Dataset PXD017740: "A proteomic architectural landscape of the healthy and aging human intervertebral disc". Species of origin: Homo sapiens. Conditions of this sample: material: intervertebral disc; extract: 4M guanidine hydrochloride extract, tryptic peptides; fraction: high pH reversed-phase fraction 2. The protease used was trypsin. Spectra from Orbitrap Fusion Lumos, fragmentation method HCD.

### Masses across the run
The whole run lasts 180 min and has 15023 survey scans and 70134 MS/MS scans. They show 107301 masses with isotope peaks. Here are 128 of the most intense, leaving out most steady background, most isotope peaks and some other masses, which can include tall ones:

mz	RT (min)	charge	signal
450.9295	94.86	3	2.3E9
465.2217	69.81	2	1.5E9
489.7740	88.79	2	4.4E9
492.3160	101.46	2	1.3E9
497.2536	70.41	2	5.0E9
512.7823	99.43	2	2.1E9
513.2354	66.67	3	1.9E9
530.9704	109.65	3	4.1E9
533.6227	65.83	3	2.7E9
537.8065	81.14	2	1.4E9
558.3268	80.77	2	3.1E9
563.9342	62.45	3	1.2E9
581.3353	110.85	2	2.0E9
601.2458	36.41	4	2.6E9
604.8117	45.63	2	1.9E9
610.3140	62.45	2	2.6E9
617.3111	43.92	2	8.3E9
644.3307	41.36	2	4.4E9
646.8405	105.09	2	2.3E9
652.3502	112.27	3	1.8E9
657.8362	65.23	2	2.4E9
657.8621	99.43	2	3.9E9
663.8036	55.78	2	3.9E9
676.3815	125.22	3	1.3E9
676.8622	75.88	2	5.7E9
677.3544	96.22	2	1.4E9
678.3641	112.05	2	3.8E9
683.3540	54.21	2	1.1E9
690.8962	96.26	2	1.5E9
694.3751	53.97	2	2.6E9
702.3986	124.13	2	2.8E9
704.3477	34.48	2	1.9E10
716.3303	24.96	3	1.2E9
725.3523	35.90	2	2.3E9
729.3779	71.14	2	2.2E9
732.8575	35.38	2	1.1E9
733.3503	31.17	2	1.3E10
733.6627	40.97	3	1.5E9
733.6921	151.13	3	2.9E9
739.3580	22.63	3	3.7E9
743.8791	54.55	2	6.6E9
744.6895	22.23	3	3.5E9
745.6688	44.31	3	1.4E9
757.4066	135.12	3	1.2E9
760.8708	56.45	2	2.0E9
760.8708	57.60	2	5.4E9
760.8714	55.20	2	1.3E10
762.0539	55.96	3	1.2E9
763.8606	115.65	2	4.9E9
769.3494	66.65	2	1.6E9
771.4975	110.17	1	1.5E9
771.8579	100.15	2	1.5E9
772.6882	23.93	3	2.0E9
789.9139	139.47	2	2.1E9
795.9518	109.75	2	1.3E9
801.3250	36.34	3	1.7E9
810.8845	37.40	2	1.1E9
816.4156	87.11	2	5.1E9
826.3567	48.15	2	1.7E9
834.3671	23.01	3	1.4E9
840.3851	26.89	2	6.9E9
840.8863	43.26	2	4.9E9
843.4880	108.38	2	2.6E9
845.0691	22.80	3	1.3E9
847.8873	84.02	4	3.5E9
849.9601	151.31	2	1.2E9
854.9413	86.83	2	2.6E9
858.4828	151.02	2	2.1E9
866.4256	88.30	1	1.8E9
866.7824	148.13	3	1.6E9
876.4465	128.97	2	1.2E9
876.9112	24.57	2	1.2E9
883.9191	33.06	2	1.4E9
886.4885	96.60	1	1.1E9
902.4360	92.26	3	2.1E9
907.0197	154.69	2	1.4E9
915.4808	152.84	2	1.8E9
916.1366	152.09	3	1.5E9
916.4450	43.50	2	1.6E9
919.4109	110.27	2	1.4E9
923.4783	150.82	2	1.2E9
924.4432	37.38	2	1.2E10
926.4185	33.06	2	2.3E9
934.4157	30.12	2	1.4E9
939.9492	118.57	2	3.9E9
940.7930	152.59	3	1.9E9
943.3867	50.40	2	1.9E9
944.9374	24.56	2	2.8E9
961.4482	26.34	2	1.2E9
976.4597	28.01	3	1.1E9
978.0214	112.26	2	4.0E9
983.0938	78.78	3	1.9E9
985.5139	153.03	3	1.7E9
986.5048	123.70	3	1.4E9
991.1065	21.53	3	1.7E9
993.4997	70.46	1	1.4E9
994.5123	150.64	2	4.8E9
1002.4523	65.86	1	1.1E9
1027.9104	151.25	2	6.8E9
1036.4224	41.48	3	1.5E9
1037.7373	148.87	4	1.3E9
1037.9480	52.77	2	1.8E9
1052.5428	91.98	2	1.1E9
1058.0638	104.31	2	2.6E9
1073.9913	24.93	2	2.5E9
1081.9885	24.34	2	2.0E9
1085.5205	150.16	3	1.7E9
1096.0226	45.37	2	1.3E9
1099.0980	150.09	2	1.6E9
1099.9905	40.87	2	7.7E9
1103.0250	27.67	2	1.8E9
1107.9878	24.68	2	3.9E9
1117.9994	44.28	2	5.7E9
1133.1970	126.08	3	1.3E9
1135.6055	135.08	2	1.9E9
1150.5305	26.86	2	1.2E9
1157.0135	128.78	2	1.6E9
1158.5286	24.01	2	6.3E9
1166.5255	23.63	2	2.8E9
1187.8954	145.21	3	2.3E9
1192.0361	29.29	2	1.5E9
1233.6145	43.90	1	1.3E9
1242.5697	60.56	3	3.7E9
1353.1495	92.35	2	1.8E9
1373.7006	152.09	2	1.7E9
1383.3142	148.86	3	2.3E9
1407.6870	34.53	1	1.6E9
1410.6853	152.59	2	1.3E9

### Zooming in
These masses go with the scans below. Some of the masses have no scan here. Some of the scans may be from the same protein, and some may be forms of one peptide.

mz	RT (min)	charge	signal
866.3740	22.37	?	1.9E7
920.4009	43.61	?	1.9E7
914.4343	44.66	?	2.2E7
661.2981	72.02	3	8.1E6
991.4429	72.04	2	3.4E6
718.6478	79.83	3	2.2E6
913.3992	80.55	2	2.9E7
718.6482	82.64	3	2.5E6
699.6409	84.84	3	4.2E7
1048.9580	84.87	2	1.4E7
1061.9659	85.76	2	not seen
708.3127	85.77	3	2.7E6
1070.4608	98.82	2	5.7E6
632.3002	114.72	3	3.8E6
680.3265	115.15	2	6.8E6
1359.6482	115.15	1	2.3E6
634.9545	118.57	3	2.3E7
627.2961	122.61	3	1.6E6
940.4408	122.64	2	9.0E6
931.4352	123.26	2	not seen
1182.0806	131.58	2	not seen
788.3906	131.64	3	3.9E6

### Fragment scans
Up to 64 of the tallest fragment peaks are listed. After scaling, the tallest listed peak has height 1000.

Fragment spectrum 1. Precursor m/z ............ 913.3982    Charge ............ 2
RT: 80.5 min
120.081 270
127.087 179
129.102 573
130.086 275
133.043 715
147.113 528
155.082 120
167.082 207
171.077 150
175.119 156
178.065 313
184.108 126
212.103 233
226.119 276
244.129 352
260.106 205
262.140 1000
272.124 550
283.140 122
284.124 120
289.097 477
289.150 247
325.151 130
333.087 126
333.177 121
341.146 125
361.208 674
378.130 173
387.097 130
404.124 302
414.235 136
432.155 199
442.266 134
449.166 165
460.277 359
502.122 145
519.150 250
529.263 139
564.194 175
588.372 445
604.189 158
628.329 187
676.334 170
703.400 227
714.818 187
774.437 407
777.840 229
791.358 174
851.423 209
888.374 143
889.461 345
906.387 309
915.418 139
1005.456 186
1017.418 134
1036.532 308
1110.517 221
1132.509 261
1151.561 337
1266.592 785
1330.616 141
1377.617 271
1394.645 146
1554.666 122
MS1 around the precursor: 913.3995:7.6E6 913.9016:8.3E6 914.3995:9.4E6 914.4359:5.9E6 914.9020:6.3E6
Assigned peaks: y1+ +K = 147.113, y2+ +D = 262.140, y3+ +V = 361.208, y4+ +V = 460.277, y5+ +K = 588.372, y6+ +D = 703.400, y7+ +A = 774.437, y8+ +D = 889.461, y9+ +F = 1036.532, y10+ +D = 1151.561, y11+ +D = 1266.592, y12+ +Q = 1394.645, y13+ +C[Carbamidomethyl] = 1554.666, y13++ = 777.840, b3+ +GDV = 272.124, b4+ +C[Carbamidomethyl] = 432.155, y1-H2O+ = 129.102, y1-NH3+ = 130.086, y4-H2O+ = 442.266, y12-NH3+ = 1377.617, a3+ = 244.129, int(VC[Carbamidomethyl]) = 260.106, int(C[Carbamidomethyl]Q) = 289.097, int(DDF) = 378.130, int(C[Carbamidomethyl]QD) = 404.124, int(ADKV) = 414.235, int(DFDA) = 449.166, int(C[Carbamidomethyl]QDD) = 519.150, F immonium = 120.081, C(cam) immonium = 133.043
Proposed sequence: GDVC[Carbamidomethyl]QDDFDADKVVDK (99%)
From: Cartilage oligomeric matrix protein (COMP, P49747)

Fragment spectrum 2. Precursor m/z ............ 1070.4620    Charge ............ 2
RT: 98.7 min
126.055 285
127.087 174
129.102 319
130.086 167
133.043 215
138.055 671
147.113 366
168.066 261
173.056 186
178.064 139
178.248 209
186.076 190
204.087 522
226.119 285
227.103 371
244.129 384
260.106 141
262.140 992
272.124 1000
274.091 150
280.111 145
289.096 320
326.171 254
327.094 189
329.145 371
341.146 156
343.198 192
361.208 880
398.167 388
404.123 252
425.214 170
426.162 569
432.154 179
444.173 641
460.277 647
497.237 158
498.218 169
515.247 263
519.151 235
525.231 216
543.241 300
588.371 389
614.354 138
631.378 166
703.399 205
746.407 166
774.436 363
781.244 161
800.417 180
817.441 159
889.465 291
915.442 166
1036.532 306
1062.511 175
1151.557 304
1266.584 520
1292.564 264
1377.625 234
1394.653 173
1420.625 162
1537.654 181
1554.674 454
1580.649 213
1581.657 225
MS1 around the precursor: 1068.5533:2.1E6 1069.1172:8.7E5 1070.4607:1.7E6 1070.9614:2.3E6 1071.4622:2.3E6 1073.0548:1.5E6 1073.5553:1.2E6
Assigned peaks: no ion series assigned
Proposed sequence: no reliable match

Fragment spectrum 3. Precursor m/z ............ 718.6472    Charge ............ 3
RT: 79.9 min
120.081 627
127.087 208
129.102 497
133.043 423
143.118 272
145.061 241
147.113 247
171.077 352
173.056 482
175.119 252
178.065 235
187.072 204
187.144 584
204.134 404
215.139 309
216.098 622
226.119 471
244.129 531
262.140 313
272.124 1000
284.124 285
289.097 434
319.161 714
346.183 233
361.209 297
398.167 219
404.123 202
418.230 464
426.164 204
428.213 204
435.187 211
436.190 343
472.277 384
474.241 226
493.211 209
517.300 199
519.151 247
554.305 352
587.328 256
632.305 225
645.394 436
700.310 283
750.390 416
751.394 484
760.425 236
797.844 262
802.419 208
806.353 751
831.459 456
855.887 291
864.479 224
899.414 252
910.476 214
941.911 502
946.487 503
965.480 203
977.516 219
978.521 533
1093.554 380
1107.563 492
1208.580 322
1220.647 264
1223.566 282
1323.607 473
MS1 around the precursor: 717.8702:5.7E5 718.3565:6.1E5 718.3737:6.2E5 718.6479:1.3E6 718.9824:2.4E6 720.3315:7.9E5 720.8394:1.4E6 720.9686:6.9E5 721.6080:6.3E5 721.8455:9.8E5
Assigned peaks: y1+ +K = 147.113, y2+ +D[Carbamidomethyl] = 319.161, y3+ +V = 418.230, y4+ +V = 517.300, y5+ +K = 645.394, y6+ +D = 760.425, y7+ +A = 831.459, y8+ +D = 946.487, y9+ +F = 1093.554, y10+ +D = 1208.580, y11+ +D = 1323.607, y13++ +C[Carbamidomethyl]Q = 806.353, y14++ +V = 855.887, y16++ +GD = 941.911, b2+ +DG = 173.056, b3+ +V = 272.124, y1-H2O+ = 129.102, y13-NH3++ = 797.844, b5-H2O+ = 426.164, a2+ = 145.061, a3+ = 244.129, int(DA) = 187.072, int(C[Carbamidomethyl]Q) = 289.097, int(C[Carbamidomethyl]QD) = 404.123, int(C[Carbamidomethyl]QDD) = 519.151, F immonium = 120.081, C(cam) immonium = 133.043
Proposed sequence: DGVGDVC[Carbamidomethyl]QDDFDADKVVD[Carbamidomethyl]K (35%); DGVGDVC[Carbamidomethyl]QDDFDADK[Carbamidomethyl]VVDK (30%)
From: Cartilage oligomeric matrix protein (COMP, P49747), if the peptide is right

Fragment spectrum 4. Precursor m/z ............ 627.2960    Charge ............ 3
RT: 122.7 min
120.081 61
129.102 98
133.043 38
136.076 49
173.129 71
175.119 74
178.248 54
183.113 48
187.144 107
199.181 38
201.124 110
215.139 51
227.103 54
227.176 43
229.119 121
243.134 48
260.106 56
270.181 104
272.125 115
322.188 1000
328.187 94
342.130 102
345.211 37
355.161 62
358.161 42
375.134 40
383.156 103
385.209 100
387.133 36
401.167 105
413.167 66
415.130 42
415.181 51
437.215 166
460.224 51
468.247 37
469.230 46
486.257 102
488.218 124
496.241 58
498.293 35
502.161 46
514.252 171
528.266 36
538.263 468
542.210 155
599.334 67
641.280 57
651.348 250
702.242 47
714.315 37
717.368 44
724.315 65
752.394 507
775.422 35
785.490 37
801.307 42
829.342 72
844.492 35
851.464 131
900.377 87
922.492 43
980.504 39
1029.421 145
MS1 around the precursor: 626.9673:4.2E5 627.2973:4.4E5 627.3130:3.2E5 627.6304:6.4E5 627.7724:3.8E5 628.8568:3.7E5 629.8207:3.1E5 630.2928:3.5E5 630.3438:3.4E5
Assigned peaks: y1+ +R = 175.119, y2+ +F = 322.188, y3+ +D = 437.215, y4+ +T = 538.263, y5+ +L = 651.348, y6+ +T = 752.394, y7+ +V = 851.464, y8+ +E = 980.504, b2+ +ID = 229.119, b3+ +V = 328.187, b4+ +C[Carbamidomethyl] = 488.218, b6+ +PE = 714.315, b7+ +N[Deamidated] = 829.342, b8+ +A = 900.377, b9+ +E = 1029.421, a2+ = 201.124, a4+ = 460.224, int(TL-CO) = 187.144, int(TL) = 215.139, int(PE) = 227.103, int(VC[Carbamidomethyl]) = 260.106, int(PEN[Deamidated]) = 342.130, int(DVC[Carbamidomethyl]) = 375.134, int(C[Carbamidomethyl]PE) = 387.133, int(PEN[Deamidated]A) = 413.167, int(N[Deamidated]AEV) = 415.181, int(C[Carbamidomethyl]PEN[Deamidated]) = 502.161, int(PEN[Deamidated]AE) = 542.210, int(PEN[Deamidated]AEV) = 641.280, F immonium = 120.081, C(cam) immonium = 133.043
Proposed sequence: IDVC[Carbamidomethyl]PEN[Deamidated]AEVTLTDFR (98%)
From: Cartilage oligomeric matrix protein (COMP, P49747) (or a close relative)

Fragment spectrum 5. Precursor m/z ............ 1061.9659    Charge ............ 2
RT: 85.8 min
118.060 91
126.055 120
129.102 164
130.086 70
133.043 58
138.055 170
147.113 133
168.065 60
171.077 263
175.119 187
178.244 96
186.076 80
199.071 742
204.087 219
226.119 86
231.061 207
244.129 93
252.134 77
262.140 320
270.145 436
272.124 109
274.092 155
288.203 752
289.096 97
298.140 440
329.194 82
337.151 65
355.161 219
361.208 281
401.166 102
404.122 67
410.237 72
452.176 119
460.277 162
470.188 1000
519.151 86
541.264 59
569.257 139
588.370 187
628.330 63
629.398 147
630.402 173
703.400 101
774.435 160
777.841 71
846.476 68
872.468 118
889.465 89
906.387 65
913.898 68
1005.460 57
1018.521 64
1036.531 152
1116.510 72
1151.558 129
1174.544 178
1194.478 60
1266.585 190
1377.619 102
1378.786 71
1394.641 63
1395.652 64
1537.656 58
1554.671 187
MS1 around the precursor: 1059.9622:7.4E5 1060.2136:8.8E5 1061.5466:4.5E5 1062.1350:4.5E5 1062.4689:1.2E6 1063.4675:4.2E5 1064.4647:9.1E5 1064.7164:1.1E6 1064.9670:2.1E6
Against scan 1, this peptide measures about 297.14 Da heavier. Shared peaks include that scan's y7+, y8+, y9+, y10+, y11+, y12+, y13+ and y13++. Moved by the same mass: scan 1's b3+ to 569.257 (b6+ here).
Assigned peaks: y1+ +K = 147.113, y2+ +D = 262.140, y3+ +V = 361.208, y4+ +V = 460.277, y5+ +K = 588.370, y6+ +D = 703.400, y7+ +A = 774.435, y8+ +D = 889.465, y9+ +F = 1036.531, y10+ +D = 1151.558, y11+ +D = 1266.585, y12+ +Q = 1394.641, y13+ +C[Carbamidomethyl] = 1554.671, y13++ = 777.841, b2+ +[Delta:H(2)C(2)]-DG = 199.071, b3+ +V = 298.140, b4+ +G = 355.161, b5+ +D = 470.188, b6+ +V = 569.257, y1-H2O+ = 129.102, y1-NH3+ = 130.086, y2-H2O+ = 244.129, y9-H2O+ = 1018.521, y12-NH3+ = 1377.619, y13-NH3+ = 1537.656, b4-H2O+ = 337.151, b5-H2O+ = 452.176, a2+ = 171.077, a3+ = 270.145, a6+ = 541.264, int(DD) = 231.061, int(VGD) = 272.124, int(C[Carbamidomethyl]Q) = 289.096, int(C[Carbamidomethyl]QD) = 404.122, int(C[Carbamidomethyl]QDD) = 519.151, C(cam) immonium = 133.043, y12+ iso1 = 1395.652
Proposed sequence: [Delta:H(2)C(2)]-DGVGDVC[Carbamidomethyl]QDDFDADKVVDK (90%)
From: Cartilage oligomeric matrix protein (COMP, P49747)

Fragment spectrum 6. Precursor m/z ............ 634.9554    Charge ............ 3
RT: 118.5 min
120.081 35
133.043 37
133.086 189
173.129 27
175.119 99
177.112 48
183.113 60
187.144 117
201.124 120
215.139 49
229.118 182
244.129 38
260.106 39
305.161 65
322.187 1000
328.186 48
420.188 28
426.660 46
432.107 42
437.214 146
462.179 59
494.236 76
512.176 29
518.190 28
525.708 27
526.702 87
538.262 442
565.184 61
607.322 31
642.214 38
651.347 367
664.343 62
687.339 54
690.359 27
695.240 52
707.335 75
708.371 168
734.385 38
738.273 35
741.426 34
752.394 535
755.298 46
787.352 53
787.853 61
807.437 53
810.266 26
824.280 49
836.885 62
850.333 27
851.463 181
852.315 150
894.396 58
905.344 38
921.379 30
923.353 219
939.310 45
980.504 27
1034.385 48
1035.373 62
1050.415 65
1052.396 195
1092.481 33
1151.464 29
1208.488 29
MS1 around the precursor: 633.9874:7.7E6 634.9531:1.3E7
Relative to scan 4, the neutral mass is about 22.98 Da heavier. The peaks in common include scan 4's y1+, y2+, y3+, y4+, y5+, y6+, y7+ and y8+. Shifted by that mass: scan 4's b7+ to 852.315, b8+ to 923.353, b9+ to 1052.396.
Assigned peaks: y1+ +R = 175.119, y2+ +F = 322.187, y3+ +D = 437.214, y4+ +T = 538.262, y5+ +L = 651.347, y6+ +T = 752.394, y7+ +V = 851.463, y8+ +E = 980.504, b2+ +ID = 229.118, b3+ +V = 328.186, b6+ +C[Carbamidomethyl]PE[Cation:Al] = 738.273, b7+ +N = 852.315, b8+ +A = 923.353, b9+ +E = 1052.396, b10+ +V = 1151.464, y2-NH3+ = 305.161, y3-NH3+ = 420.188, y6-H2O+ = 734.385, b8-H2O+ = 905.344, b9-H2O+ = 1034.385, b9-NH3+ = 1035.373, a2+ = 201.124, int(TL-CO) = 187.144, int(TL) = 215.139, int(VC[Carbamidomethyl]) = 260.106, int(PE[Cation:Al]NAE) = 565.184, F immonium = 120.081, C(cam) immonium = 133.043
Proposed sequence: IDVC[Carbamidomethyl]PENAEVTLTDFR with an aluminium ion in place of three protons (+23.958 Da); the site is not settled (90%)
From: Cartilage oligomeric matrix protein (COMP, P49747) (or a close relative)

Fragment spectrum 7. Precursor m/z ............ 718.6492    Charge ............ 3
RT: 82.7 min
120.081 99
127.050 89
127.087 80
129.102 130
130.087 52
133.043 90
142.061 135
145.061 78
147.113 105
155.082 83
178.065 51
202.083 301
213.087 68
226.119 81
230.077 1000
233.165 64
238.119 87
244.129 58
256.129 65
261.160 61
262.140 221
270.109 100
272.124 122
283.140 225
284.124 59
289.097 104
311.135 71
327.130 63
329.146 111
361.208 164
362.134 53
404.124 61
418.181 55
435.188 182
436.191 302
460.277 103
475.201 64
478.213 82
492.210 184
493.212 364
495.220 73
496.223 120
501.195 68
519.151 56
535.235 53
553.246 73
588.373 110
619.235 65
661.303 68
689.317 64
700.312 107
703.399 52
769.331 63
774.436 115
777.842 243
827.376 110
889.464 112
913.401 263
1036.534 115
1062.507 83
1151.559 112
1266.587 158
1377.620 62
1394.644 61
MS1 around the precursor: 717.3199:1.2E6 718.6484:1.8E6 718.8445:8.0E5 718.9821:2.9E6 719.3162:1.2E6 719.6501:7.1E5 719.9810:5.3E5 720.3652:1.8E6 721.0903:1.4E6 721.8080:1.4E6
Against scan 5, this peptide measures about 31.01 Da heavier. Recurring here: that scan's y6+, y7+, y8+, y9+, y10+, y11+, y12+ and y13++. Moved by the same mass: that scan's b2+ to 230.077, b3+ to 329.146, b5+ to 501.195.
Assigned peaks: y1+ +K = 147.113, y2+ +D = 262.140, y3+ +V = 361.208, y4+ +V = 460.277, y5+ +K = 588.373, y6+ +D = 703.399, y7+ +A = 774.436, y8+ +D = 889.464, y9+ +F = 1036.534, y10+ +D = 1151.559, y11+ +D = 1266.587, y12+ +Q = 1394.644, y13++ +C[Carbamidomethyl] = 777.842, y14++ +V = 827.376, y16++ +GD = 913.401, y18+++ +GV = 661.303, b2+ +[Carbamidomethyl]-DG = 230.077, b3+ +V = 329.146, b5+ +GD = 501.195, y1-H2O+ = 129.102, y1-NH3+ = 130.087, y2-H2O+ = 244.129, y12-NH3+ = 1377.620, y12-NH3++ = 689.317, y13-NH3++ = 769.331, b3-H2O+ = 311.135, a1+ = 145.061, a2+ = 202.083, int(VGD) = 272.124, int(C[Carbamidomethyl]Q) = 289.097, int(C[Carbamidomethyl]QD) = 404.124, int(C[Carbamidomethyl]QDD) = 519.151, F immonium = 120.081, C(cam) immonium = 133.043
Proposed sequence: [Carbamidomethyl]-DGVGDVC[Carbamidomethyl]QDDFDADKVVDK (70%)
From: Cartilage oligomeric matrix protein (COMP, P49747), if the peptide is right

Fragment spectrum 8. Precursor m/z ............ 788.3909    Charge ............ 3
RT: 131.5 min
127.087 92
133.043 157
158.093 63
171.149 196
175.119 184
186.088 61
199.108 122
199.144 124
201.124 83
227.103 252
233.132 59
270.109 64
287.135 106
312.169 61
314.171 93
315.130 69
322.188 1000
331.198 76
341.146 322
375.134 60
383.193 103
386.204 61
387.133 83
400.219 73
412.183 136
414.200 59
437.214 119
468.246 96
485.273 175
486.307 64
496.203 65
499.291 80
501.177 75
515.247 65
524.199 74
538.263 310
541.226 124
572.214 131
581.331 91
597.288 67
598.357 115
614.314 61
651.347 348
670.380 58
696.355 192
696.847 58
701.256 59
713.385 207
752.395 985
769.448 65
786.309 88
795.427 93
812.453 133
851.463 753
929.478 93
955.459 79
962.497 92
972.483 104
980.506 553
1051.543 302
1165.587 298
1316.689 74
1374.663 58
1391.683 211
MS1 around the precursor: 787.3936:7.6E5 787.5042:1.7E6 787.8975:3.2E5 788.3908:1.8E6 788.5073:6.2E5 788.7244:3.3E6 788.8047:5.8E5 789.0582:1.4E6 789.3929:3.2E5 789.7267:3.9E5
Compared with scan 6, this peptide measures about 460.31 Da heavier. The peaks in common include that scan's y1+, y2+, y3+, y4+, y5+, y6+, y7+ and y8+.
Assigned peaks: y1+ +R = 175.119, y2+ +F = 322.188, y3+ +D = 437.214, y4+ +T = 538.263, y5+ +L = 651.347, y6+ +T = 752.395, y7+ +V = 851.463, y8+ +E = 980.506, y9+ +A = 1051.543, y10+ +N = 1165.587, y12+ +PE = 1391.683, b2+ +VV = 199.144, b3+ +D = 314.171, b4+ +K[Carbamyl] = 485.273, b5+ +I = 598.357, b6+ +D = 713.385, b7+ +V = 812.453, b8+ +C[Carbamidomethyl] = 972.483, y1-NH3+ = 158.093, y8-H2O+ = 962.497, y12-NH3+ = 1374.663, b4-NH3+ = 468.246, b5-NH3+ = 581.331, b7-NH3+ = 795.427, b8-NH3+ = 955.459, a2+ = 171.149, int(NA) = 186.088, int(PE-CO) = 199.108, int(VT) = 201.124, int(PE) = 227.103, int(DK[Carbamyl]) = 287.135, int(ENA) = 315.130, int(PEN) = 341.146, int(DVC[Carbamidomethyl]) = 375.134, int(VDK[Carbamyl]) = 386.204, int(C[Carbamidomethyl]PE) = 387.133, int(DK[Carbamyl]I) = 400.219, int(PENA) = 412.183, int(NAEV) = 414.200, int(VDK[Carbamyl]I) = 499.291, int(C[Carbamidomethyl]PEN) = 501.177, int(DK[Carbamyl]ID) = 515.247, int(PENAE) = 541.226, C(cam) immonium = 133.043
Proposed sequence: VVDK[Carbamyl]IDVC[Carbamidomethyl]PENAEVTLTDFR (90%)
From: Cartilage oligomeric matrix protein (COMP, P49747)

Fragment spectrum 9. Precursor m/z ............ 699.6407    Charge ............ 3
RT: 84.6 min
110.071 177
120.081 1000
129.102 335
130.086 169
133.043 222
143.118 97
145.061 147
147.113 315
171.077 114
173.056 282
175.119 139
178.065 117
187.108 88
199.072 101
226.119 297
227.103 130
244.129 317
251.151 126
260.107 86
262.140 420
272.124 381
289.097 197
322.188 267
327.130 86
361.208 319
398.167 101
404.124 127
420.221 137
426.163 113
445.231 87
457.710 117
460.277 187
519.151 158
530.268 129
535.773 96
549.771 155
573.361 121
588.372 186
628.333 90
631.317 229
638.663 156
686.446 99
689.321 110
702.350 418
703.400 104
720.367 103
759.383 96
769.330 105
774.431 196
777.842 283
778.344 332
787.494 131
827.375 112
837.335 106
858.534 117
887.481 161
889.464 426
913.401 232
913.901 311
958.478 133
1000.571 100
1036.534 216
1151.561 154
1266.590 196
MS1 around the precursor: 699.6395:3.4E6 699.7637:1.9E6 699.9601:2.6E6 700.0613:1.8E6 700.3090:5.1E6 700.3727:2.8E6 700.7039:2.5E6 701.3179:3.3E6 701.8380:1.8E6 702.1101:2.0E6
Against scan 5, this peptide measures about 26.02 Da lighter. The peaks in common include scan 5's y5+, y6+, y7+, y8+, y9+, y10+, y11+ and y13++. Moved by the same mass: scan 5's b2+ to 173.056, b3+ to 272.124.
Assigned peaks: y1+ +K = 147.113, y2+ +D = 262.140, y3+ +V = 361.208, y4+ +V = 460.277, y5+ +K = 588.372, y6+ +D = 703.400, y7+ +A = 774.431, y8+ +D = 889.464, y8++ = 445.231, y9+ +F = 1036.534, y10+ +D = 1151.561, y11+ +D = 1266.590, y13++ +C[Carbamidomethyl]Q = 777.842, y14++ +V = 827.375, y16++ +GD = 913.401, b2+ +DG = 173.056, b3+ +V = 272.124, y1-H2O+ = 129.102, y1-NH3+ = 130.086, y13-NH3++ = 769.330, b5-H2O+ = 426.163, a2+ = 145.061, a3+ = 244.129, int(VC[Carbamidomethyl]) = 260.107, int(C[Carbamidomethyl]Q) = 289.097, int(C[Carbamidomethyl]QD) = 404.124, int(C[Carbamidomethyl]QDD) = 519.151, F immonium = 120.081, C(cam) immonium = 133.043, y13++ iso1 = 778.344, y16++ iso1 = 913.901
Proposed sequence: DGVGDVC[Carbamidomethyl]QDDFDADKVVDK (99%)
From: Cartilage oligomeric matrix protein (COMP, P49747)

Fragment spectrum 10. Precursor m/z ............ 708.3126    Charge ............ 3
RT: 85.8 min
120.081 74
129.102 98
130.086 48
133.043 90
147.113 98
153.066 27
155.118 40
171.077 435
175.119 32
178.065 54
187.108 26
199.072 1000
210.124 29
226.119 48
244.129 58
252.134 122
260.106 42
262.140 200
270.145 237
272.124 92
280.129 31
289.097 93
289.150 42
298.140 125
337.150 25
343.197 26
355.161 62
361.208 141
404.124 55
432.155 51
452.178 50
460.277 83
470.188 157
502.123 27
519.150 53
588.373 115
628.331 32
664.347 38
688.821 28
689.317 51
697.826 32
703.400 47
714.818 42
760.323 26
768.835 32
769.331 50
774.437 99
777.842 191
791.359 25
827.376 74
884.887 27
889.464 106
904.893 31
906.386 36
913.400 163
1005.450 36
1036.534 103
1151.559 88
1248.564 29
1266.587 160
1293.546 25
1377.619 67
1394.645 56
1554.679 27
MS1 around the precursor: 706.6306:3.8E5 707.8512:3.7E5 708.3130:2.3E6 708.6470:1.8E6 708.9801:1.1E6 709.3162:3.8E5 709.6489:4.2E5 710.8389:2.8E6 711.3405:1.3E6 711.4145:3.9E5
Same neutral mass as scan 5, in a different charge state and at about the same time. Recurring here: that scan's y7+, y8+, y9+, y10+, y11+, y12+, y13+ and y13++.
Assigned peaks: y1+ +K = 147.113, y2+ +D = 262.140, y3+ +V = 361.208, y4+ +V = 460.277, y5+ +K = 588.373, y6+ +D = 703.400, y7+ +A = 774.437, y8+ +D = 889.464, y9+ +F = 1036.534, y10+ +D = 1151.559, y11+ +D = 1266.587, y12+ +Q = 1394.645, y12++ = 697.826, y13+ +C[Carbamidomethyl] = 1554.679, y13++ = 777.842, y14++ +V = 827.376, y15++ +D = 884.887, y16++ +G = 913.400, b2+ +[Delta:H(2)C(2)]-DG = 199.072, b3+ +V = 298.140, b4+ +G = 355.161, b5+ +D = 470.188, y1-H2O+ = 129.102, y1-NH3+ = 130.086, y2-H2O+ = 244.129, y3-H2O+ = 343.197, y12-NH3+ = 1377.619, y12-H2O++ = 688.821, y12-NH3++ = 689.317, y13-H2O++ = 768.835, y13-NH3++ = 769.331, y16-NH3++ = 904.893, b3-H2O+ = 280.129, b4-H2O+ = 337.150, b5-H2O+ = 452.178, a2+ = 171.077, a3+ = 270.145, int(VC[Carbamidomethyl]) = 260.106, int(VGD) = 272.124, int(C[Carbamidomethyl]Q) = 289.097, int(C[Carbamidomethyl]QD) = 404.124, int(GDVC[Carbamidomethyl]) = 432.155, int(C[Carbamidomethyl]QDD) = 519.150, F immonium = 120.081, C(cam) immonium = 133.043
Proposed sequence: [Delta:H(2)C(2)]-DGVGDVC[Carbamidomethyl]QDDFDADKVVDK (85%)
From: Cartilage oligomeric matrix protein (COMP, P49747)

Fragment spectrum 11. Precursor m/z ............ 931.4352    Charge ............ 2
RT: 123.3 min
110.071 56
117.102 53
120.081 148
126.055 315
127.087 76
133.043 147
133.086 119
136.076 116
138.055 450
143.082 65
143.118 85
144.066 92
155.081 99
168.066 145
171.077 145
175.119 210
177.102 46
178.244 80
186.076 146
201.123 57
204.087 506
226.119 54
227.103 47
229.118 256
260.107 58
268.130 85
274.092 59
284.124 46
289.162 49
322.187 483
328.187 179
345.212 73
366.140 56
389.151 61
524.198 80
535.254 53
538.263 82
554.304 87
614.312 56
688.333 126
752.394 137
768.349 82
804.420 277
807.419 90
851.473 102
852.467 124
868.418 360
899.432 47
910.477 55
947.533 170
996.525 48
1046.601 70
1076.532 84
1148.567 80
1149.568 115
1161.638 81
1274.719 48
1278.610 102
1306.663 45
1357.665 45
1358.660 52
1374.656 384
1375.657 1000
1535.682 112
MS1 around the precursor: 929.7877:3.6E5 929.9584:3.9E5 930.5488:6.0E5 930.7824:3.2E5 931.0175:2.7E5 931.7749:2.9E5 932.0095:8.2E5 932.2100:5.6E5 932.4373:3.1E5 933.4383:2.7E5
Compared with scan 4, this peptide measures about 18.01 Da lighter. Shared peaks include scan 4's b2+, b3+, y1+, y2+, y4+ and y6+.
Assigned peaks: y1+ +R = 175.119, y2+ +F = 322.187, y4+ +TD = 538.263, y6+ +TL = 752.394, y10+ = 1148.567, y12+ +PE = 1374.656, b2+ +ID = 229.118, b3+ +V = 328.187, a2+ = 201.123, int(PEN[Ammonia-loss]AE) = 524.198, F immonium = 120.081, C(cam) immonium = 133.043
Proposed sequence: IDVC[Carbamidomethyl]PEN[Ammonia-loss]AEVTLTDFR (70%)
From: Cartilage oligomeric matrix protein (COMP, P49747) (or a close relative), if the peptide is right

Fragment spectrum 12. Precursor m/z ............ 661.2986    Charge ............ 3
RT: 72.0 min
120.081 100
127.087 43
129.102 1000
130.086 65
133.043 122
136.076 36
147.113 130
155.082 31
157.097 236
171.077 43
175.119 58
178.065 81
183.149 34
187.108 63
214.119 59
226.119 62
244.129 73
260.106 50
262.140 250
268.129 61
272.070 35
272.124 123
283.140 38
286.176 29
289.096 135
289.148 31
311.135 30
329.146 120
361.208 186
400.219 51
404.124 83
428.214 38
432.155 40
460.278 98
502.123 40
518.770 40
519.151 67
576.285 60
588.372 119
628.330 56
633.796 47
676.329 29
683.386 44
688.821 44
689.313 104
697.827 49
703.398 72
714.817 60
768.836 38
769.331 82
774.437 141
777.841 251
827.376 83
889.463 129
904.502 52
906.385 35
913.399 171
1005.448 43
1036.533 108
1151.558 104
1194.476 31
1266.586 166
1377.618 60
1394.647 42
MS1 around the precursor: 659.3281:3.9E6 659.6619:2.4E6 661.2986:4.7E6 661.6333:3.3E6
Relative to scan 9, the neutral mass is about 115.03 Da lighter. Recurring here: that scan's y7+, y8+, y9+, y10+, y11+, y13++, y14++ and y16++. Moved by the same mass: that scan's b3+ to 157.097 (b2+ here).
Assigned peaks: y1+ +K = 147.113, y2+ +D = 262.140, y3+ +V = 361.208, y4+ +V = 460.278, y5+ +K = 588.372, y6+ +D = 703.398, y7+ +A = 774.437, y8+ +D = 889.463, y9+ +F = 1036.533, y9++ = 518.770, y10+ +D = 1151.558, y10++ = 576.285, y11+ +D = 1266.586, y11++ = 633.796, y12+ +Q = 1394.647, y12++ = 697.827, y13++ +C[Carbamidomethyl] = 777.841, y14++ +V = 827.376, y16++ +GD = 913.399, b2+ +GV = 157.097, b3+ +G = 214.119, b4+ +D = 329.146, b5+ +V = 428.214, y1-NH3+ = 130.086, y2-H2O+ = 244.129, y5-NH3++ = 286.176, y12-NH3+ = 1377.618, y12-H2O++ = 688.821, y12-NH3++ = 689.313, y13-H2O++ = 768.836, y13-NH3++ = 769.331, b4-H2O+ = 311.135, a2+ = 129.102, a5+ = 400.219, int(VC[Carbamidomethyl]) = 260.106, int(VGD) = 272.124, int(C[Carbamidomethyl]Q) = 289.096, int(C[Carbamidomethyl]QD) = 404.124, int(GDVC[Carbamidomethyl]) = 432.155, int(C[Carbamidomethyl]QDD) = 519.151, F immonium = 120.081, C(cam) immonium = 133.043
Proposed sequence: GVGDVC[Carbamidomethyl]QDDFDADKVVDK (99%)
From: Cartilage oligomeric matrix protein (COMP, P49747)

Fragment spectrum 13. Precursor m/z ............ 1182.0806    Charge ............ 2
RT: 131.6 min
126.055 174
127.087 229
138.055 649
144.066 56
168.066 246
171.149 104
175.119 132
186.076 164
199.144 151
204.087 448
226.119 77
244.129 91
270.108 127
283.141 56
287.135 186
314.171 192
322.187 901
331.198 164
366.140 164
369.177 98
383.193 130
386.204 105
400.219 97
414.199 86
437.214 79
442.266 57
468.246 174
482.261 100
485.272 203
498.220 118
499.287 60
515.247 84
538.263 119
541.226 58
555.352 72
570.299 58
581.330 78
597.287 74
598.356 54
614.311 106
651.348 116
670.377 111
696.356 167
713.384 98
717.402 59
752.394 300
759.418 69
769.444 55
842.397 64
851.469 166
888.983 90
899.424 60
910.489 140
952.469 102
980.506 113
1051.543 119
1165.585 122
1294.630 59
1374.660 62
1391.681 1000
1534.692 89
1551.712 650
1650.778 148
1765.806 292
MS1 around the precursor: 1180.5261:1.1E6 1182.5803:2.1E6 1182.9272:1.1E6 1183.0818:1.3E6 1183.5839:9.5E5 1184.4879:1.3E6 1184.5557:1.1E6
Same neutral mass as scan 8, at another charge and at about the same time. The peaks in common include that scan's y4+, y5+, y6+, y7+, y8+, y9+, y10+ and y12+.
Assigned peaks: y1+ +R = 175.119, y2+ +F = 322.187, y3+ +D = 437.214, y4+ +T = 538.263, y5+ +L = 651.348, y6+ +T = 752.394, y7+ +V = 851.469, y8+ +E = 980.506, y9+ +A = 1051.543, y10+ +N = 1165.585, y11+ +E = 1294.630, y12+ +P = 1391.681, y13+ +C[Carbamidomethyl] = 1551.712, y14+ +V = 1650.778, y15+ +D = 1765.806, b2+ +VV = 199.144, b3+ +D = 314.171, b4+ +K[Carbamyl] = 485.272, b5+ +I = 598.356, b6+ +D = 713.384, y12-NH3+ = 1374.660, y13-NH3+ = 1534.692, b4-NH3+ = 468.246, b5-NH3+ = 581.330, a2+ = 171.149, int(DK[Carbamyl]) = 287.135, int(VDK[Carbamyl]) = 386.204, int(DK[Carbamyl]I) = 400.219, int(NAEV) = 414.199, int(VDK[Carbamyl]I) = 499.287, int(DK[Carbamyl]ID) = 515.247, int(PENAE) = 541.226
Proposed sequence: VVDK[Carbamyl]IDVC[Carbamidomethyl]PENAEVTLTDFR (90%)
From: Cartilage oligomeric matrix protein (COMP, P49747)

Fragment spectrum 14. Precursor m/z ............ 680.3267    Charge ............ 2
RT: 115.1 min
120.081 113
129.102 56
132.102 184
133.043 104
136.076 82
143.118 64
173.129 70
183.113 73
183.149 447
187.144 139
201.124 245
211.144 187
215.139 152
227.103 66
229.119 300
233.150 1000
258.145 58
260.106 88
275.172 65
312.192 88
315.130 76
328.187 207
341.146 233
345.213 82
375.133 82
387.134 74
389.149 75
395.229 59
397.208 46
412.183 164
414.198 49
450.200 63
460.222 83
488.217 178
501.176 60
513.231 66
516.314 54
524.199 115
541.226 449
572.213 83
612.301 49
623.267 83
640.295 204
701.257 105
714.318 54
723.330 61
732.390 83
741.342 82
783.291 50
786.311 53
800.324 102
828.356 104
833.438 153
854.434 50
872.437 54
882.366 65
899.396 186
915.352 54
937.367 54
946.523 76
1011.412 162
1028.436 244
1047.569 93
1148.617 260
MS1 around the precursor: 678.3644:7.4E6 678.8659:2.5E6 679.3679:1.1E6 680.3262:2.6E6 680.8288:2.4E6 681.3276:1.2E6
Relative to scan 4, this peptide measures about 520.23 Da lighter. Recurring here: that scan's b2+, b3+, b4+ and b6+.
Assigned peaks: y1+ +L = 132.102, y2+ +T = 233.150, y8+ = 872.437, b2+ +ID = 229.119, b3+ +V = 328.187, b4+ +C[Carbamidomethyl] = 488.217, b6+ +PE = 714.318, b7+ +N = 828.356, b8+ +A = 899.396, b9+ +E = 1028.436, y2-H2O+ = 215.139, y8-H2O+ = 854.434, b8-NH3+ = 882.366, b9-NH3+ = 1011.412, a2+ = 201.124, a4+ = 460.222, int(ENA) = 315.130, int(PEN) = 341.146, int(DVC[Carbamidomethyl]) = 375.133, int(C[Carbamidomethyl]PE) = 387.134, int(PENA) = 412.183, int(NAEV) = 414.198, int(C[Carbamidomethyl]PEN) = 501.176, int(PENAE) = 541.226, int(PENAEV) = 640.295, C(cam) immonium = 133.043
Proposed sequence: IDVC[Carbamidomethyl]PENAEVTL (99%)
From: Cartilage oligomeric matrix protein (COMP, P49747) (or a close relative)

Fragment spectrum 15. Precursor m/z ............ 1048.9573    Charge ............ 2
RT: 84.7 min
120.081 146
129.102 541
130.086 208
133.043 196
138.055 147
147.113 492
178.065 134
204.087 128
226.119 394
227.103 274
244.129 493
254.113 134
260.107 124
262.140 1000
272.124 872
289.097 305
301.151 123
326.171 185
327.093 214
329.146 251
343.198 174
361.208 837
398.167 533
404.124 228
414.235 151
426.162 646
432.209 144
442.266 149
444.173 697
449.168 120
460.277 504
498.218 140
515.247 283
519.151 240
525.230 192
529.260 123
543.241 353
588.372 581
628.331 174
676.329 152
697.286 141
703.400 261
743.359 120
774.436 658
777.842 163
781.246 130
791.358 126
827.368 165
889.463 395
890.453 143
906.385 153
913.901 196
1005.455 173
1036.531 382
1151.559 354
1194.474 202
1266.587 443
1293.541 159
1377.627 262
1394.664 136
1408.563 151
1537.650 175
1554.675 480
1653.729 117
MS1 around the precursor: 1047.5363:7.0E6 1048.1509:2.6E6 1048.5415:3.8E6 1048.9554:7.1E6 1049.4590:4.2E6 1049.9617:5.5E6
Same neutral mass as scan 9, at another charge and at about the same time. Recurring here: that scan's y6+, y7+, y8+, y9+, y10+, y11+, y13++ and y14++.
Assigned peaks: y1+ +K = 147.113, y2+ +D = 262.140, y3+ +V = 361.208, y4+ +V = 460.277, y5+ +K = 588.372, y6+ +D = 703.400, y7+ +A = 774.436, y8+ +D = 889.463, y9+ +F = 1036.531, y10+ +D = 1151.559, y11+ +D = 1266.587, y13+ +C[Carbamidomethyl]Q = 1554.675, y13++ = 777.842, y14+ +V = 1653.729, y14++ = 827.368, b3+ +DGV = 272.124, b4+ +G = 329.146, b5+ +D = 444.173, b6+ +V = 543.241, y1-H2O+ = 129.102, y1-NH3+ = 130.086, y3-H2O+ = 343.198, y4-H2O+ = 442.266, y12-NH3+ = 1377.627, y13-NH3+ = 1537.650, b3-H2O+ = 254.113, b5-H2O+ = 426.162, b6-H2O+ = 525.230, a3+ = 244.129, a4+ = 301.151, a6+ = 515.247, int(VC[Carbamidomethyl]) = 260.107, int(C[Carbamidomethyl]Q) = 289.097, int(C[Carbamidomethyl]QD) = 404.124, int(ADKV) = 414.235, int(DFDA) = 449.168, int(C[Carbamidomethyl]QDD) = 519.151, F immonium = 120.081, C(cam) immonium = 133.043
Proposed sequence: DGVGDVC[Carbamidomethyl]QDDFDADKVVDK (99%)
From: Cartilage oligomeric matrix protein (COMP, P49747)

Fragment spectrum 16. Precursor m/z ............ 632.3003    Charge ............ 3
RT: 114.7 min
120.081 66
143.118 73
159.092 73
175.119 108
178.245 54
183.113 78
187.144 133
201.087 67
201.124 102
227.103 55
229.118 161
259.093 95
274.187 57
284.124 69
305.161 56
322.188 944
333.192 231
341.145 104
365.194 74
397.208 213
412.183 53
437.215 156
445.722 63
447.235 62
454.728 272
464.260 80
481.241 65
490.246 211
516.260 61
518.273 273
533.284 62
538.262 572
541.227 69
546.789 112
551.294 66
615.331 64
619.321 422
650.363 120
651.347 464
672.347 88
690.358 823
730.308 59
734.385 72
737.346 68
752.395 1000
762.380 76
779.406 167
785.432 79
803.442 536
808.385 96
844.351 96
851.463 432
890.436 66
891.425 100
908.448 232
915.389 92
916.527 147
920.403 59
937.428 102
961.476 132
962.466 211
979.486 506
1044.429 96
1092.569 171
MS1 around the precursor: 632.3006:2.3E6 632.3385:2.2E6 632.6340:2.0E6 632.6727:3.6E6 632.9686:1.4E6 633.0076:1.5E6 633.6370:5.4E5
Compared with scan 6, the neutral mass is about 7.97 Da lighter. Recurring here: scan 6's b2+, y1+, y2+, y3+, y4+, y5+, y6+ and y7+. Moved by the same mass: that scan's b6+ to 730.308, b7+ to 844.351, b8+ to 915.389, b9+ to 1044.429.
Assigned peaks: y1+ +R = 175.119, y2+ +F = 322.188, y3+ +D = 437.215, y4+ +T = 538.262, y5+ +L = 651.347, y6+ +T = 752.395, y7+ +V = 851.463, b2+ +ID = 229.118, b6+ = 730.308, b7+ +N = 844.351, b8+ +A = 915.389, b9+ +E = 1044.429, y2-NH3+ = 305.161, y6-H2O+ = 734.385, a2+ = 201.124, F immonium = 120.081
Proposed sequence: IDVC[Carbamidomethyl]P[Oxidation]ENAEVTLTDFR (70%)
From: Cartilage oligomeric matrix protein (COMP, P49747) (or a close relative), if the peptide is right

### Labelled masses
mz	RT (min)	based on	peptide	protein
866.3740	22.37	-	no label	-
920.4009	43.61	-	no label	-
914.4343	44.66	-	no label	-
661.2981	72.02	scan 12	GVGDVC[Carbamidomethyl]QDDFDADKVVDK	COMP
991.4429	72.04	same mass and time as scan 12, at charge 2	GVGDVC[Carbamidomethyl]QDDFDADKVVDK	COMP
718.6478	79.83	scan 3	DGVGDVC[Carbamidomethyl]QDDFDADKVVD[Carbamidomethyl]K (only a guess)	COMP, if the peptide is right
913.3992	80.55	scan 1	GDVC[Carbamidomethyl]QDDFDADKVVDK	COMP
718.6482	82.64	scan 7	[Carbamidomethyl]-DGVGDVC[Carbamidomethyl]QDDFDADKVVDK (uncertain)	COMP, if the peptide is right
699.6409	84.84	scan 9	DGVGDVC[Carbamidomethyl]QDDFDADKVVDK	COMP
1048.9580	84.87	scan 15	DGVGDVC[Carbamidomethyl]QDDFDADKVVDK	COMP
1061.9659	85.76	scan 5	[Delta:H(2)C(2)]-DGVGDVC[Carbamidomethyl]QDDFDADKVVDK	COMP
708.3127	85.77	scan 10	[Delta:H(2)C(2)]-DGVGDVC[Carbamidomethyl]QDDFDADKVVDK	COMP
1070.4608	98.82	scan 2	no label	-
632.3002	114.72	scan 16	IDVC[Carbamidomethyl]P[Oxidation]ENAEVTLTDFR (uncertain)	COMP (or a close relative), if the peptide is right
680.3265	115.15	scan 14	IDVC[Carbamidomethyl]PENAEVTL	COMP (or a close relative)
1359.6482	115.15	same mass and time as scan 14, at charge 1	IDVC[Carbamidomethyl]PENAEVTL	COMP (or a close relative)
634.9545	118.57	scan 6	IDVC[Carbamidomethyl]PENAEVTLTDFR with an aluminium ion in place of three protons (+23.958 Da); the site is not settled	COMP (or a close relative)
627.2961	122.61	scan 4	IDVC[Carbamidomethyl]PEN[Deamidated]AEVTLTDFR	COMP (or a close relative)
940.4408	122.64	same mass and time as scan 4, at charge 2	IDVC[Carbamidomethyl]PEN[Deamidated]AEVTLTDFR	COMP (or a close relative)
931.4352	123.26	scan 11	IDVC[Carbamidomethyl]PEN[Ammonia-loss]AEVTLTDFR (uncertain)	COMP (or a close relative), if the peptide is right
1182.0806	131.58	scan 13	VVDK[Carbamyl]IDVC[Carbamidomethyl]PENAEVTLTDFR	COMP
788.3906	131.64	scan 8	VVDK[Carbamyl]IDVC[Carbamidomethyl]PENAEVTLTDFR	COMP

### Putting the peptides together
- Scans 1, 4, 5, 6, 8, 9, 10, 12, 13, 14 and 15: 6 peptides of Cartilage oligomeric matrix protein (COMP, P49747). These scans cover residues 498-532 of its 757 residues. 2 of the peptides could also come from a close relative. Scans 3, 7, 11 and 16 may belong here too.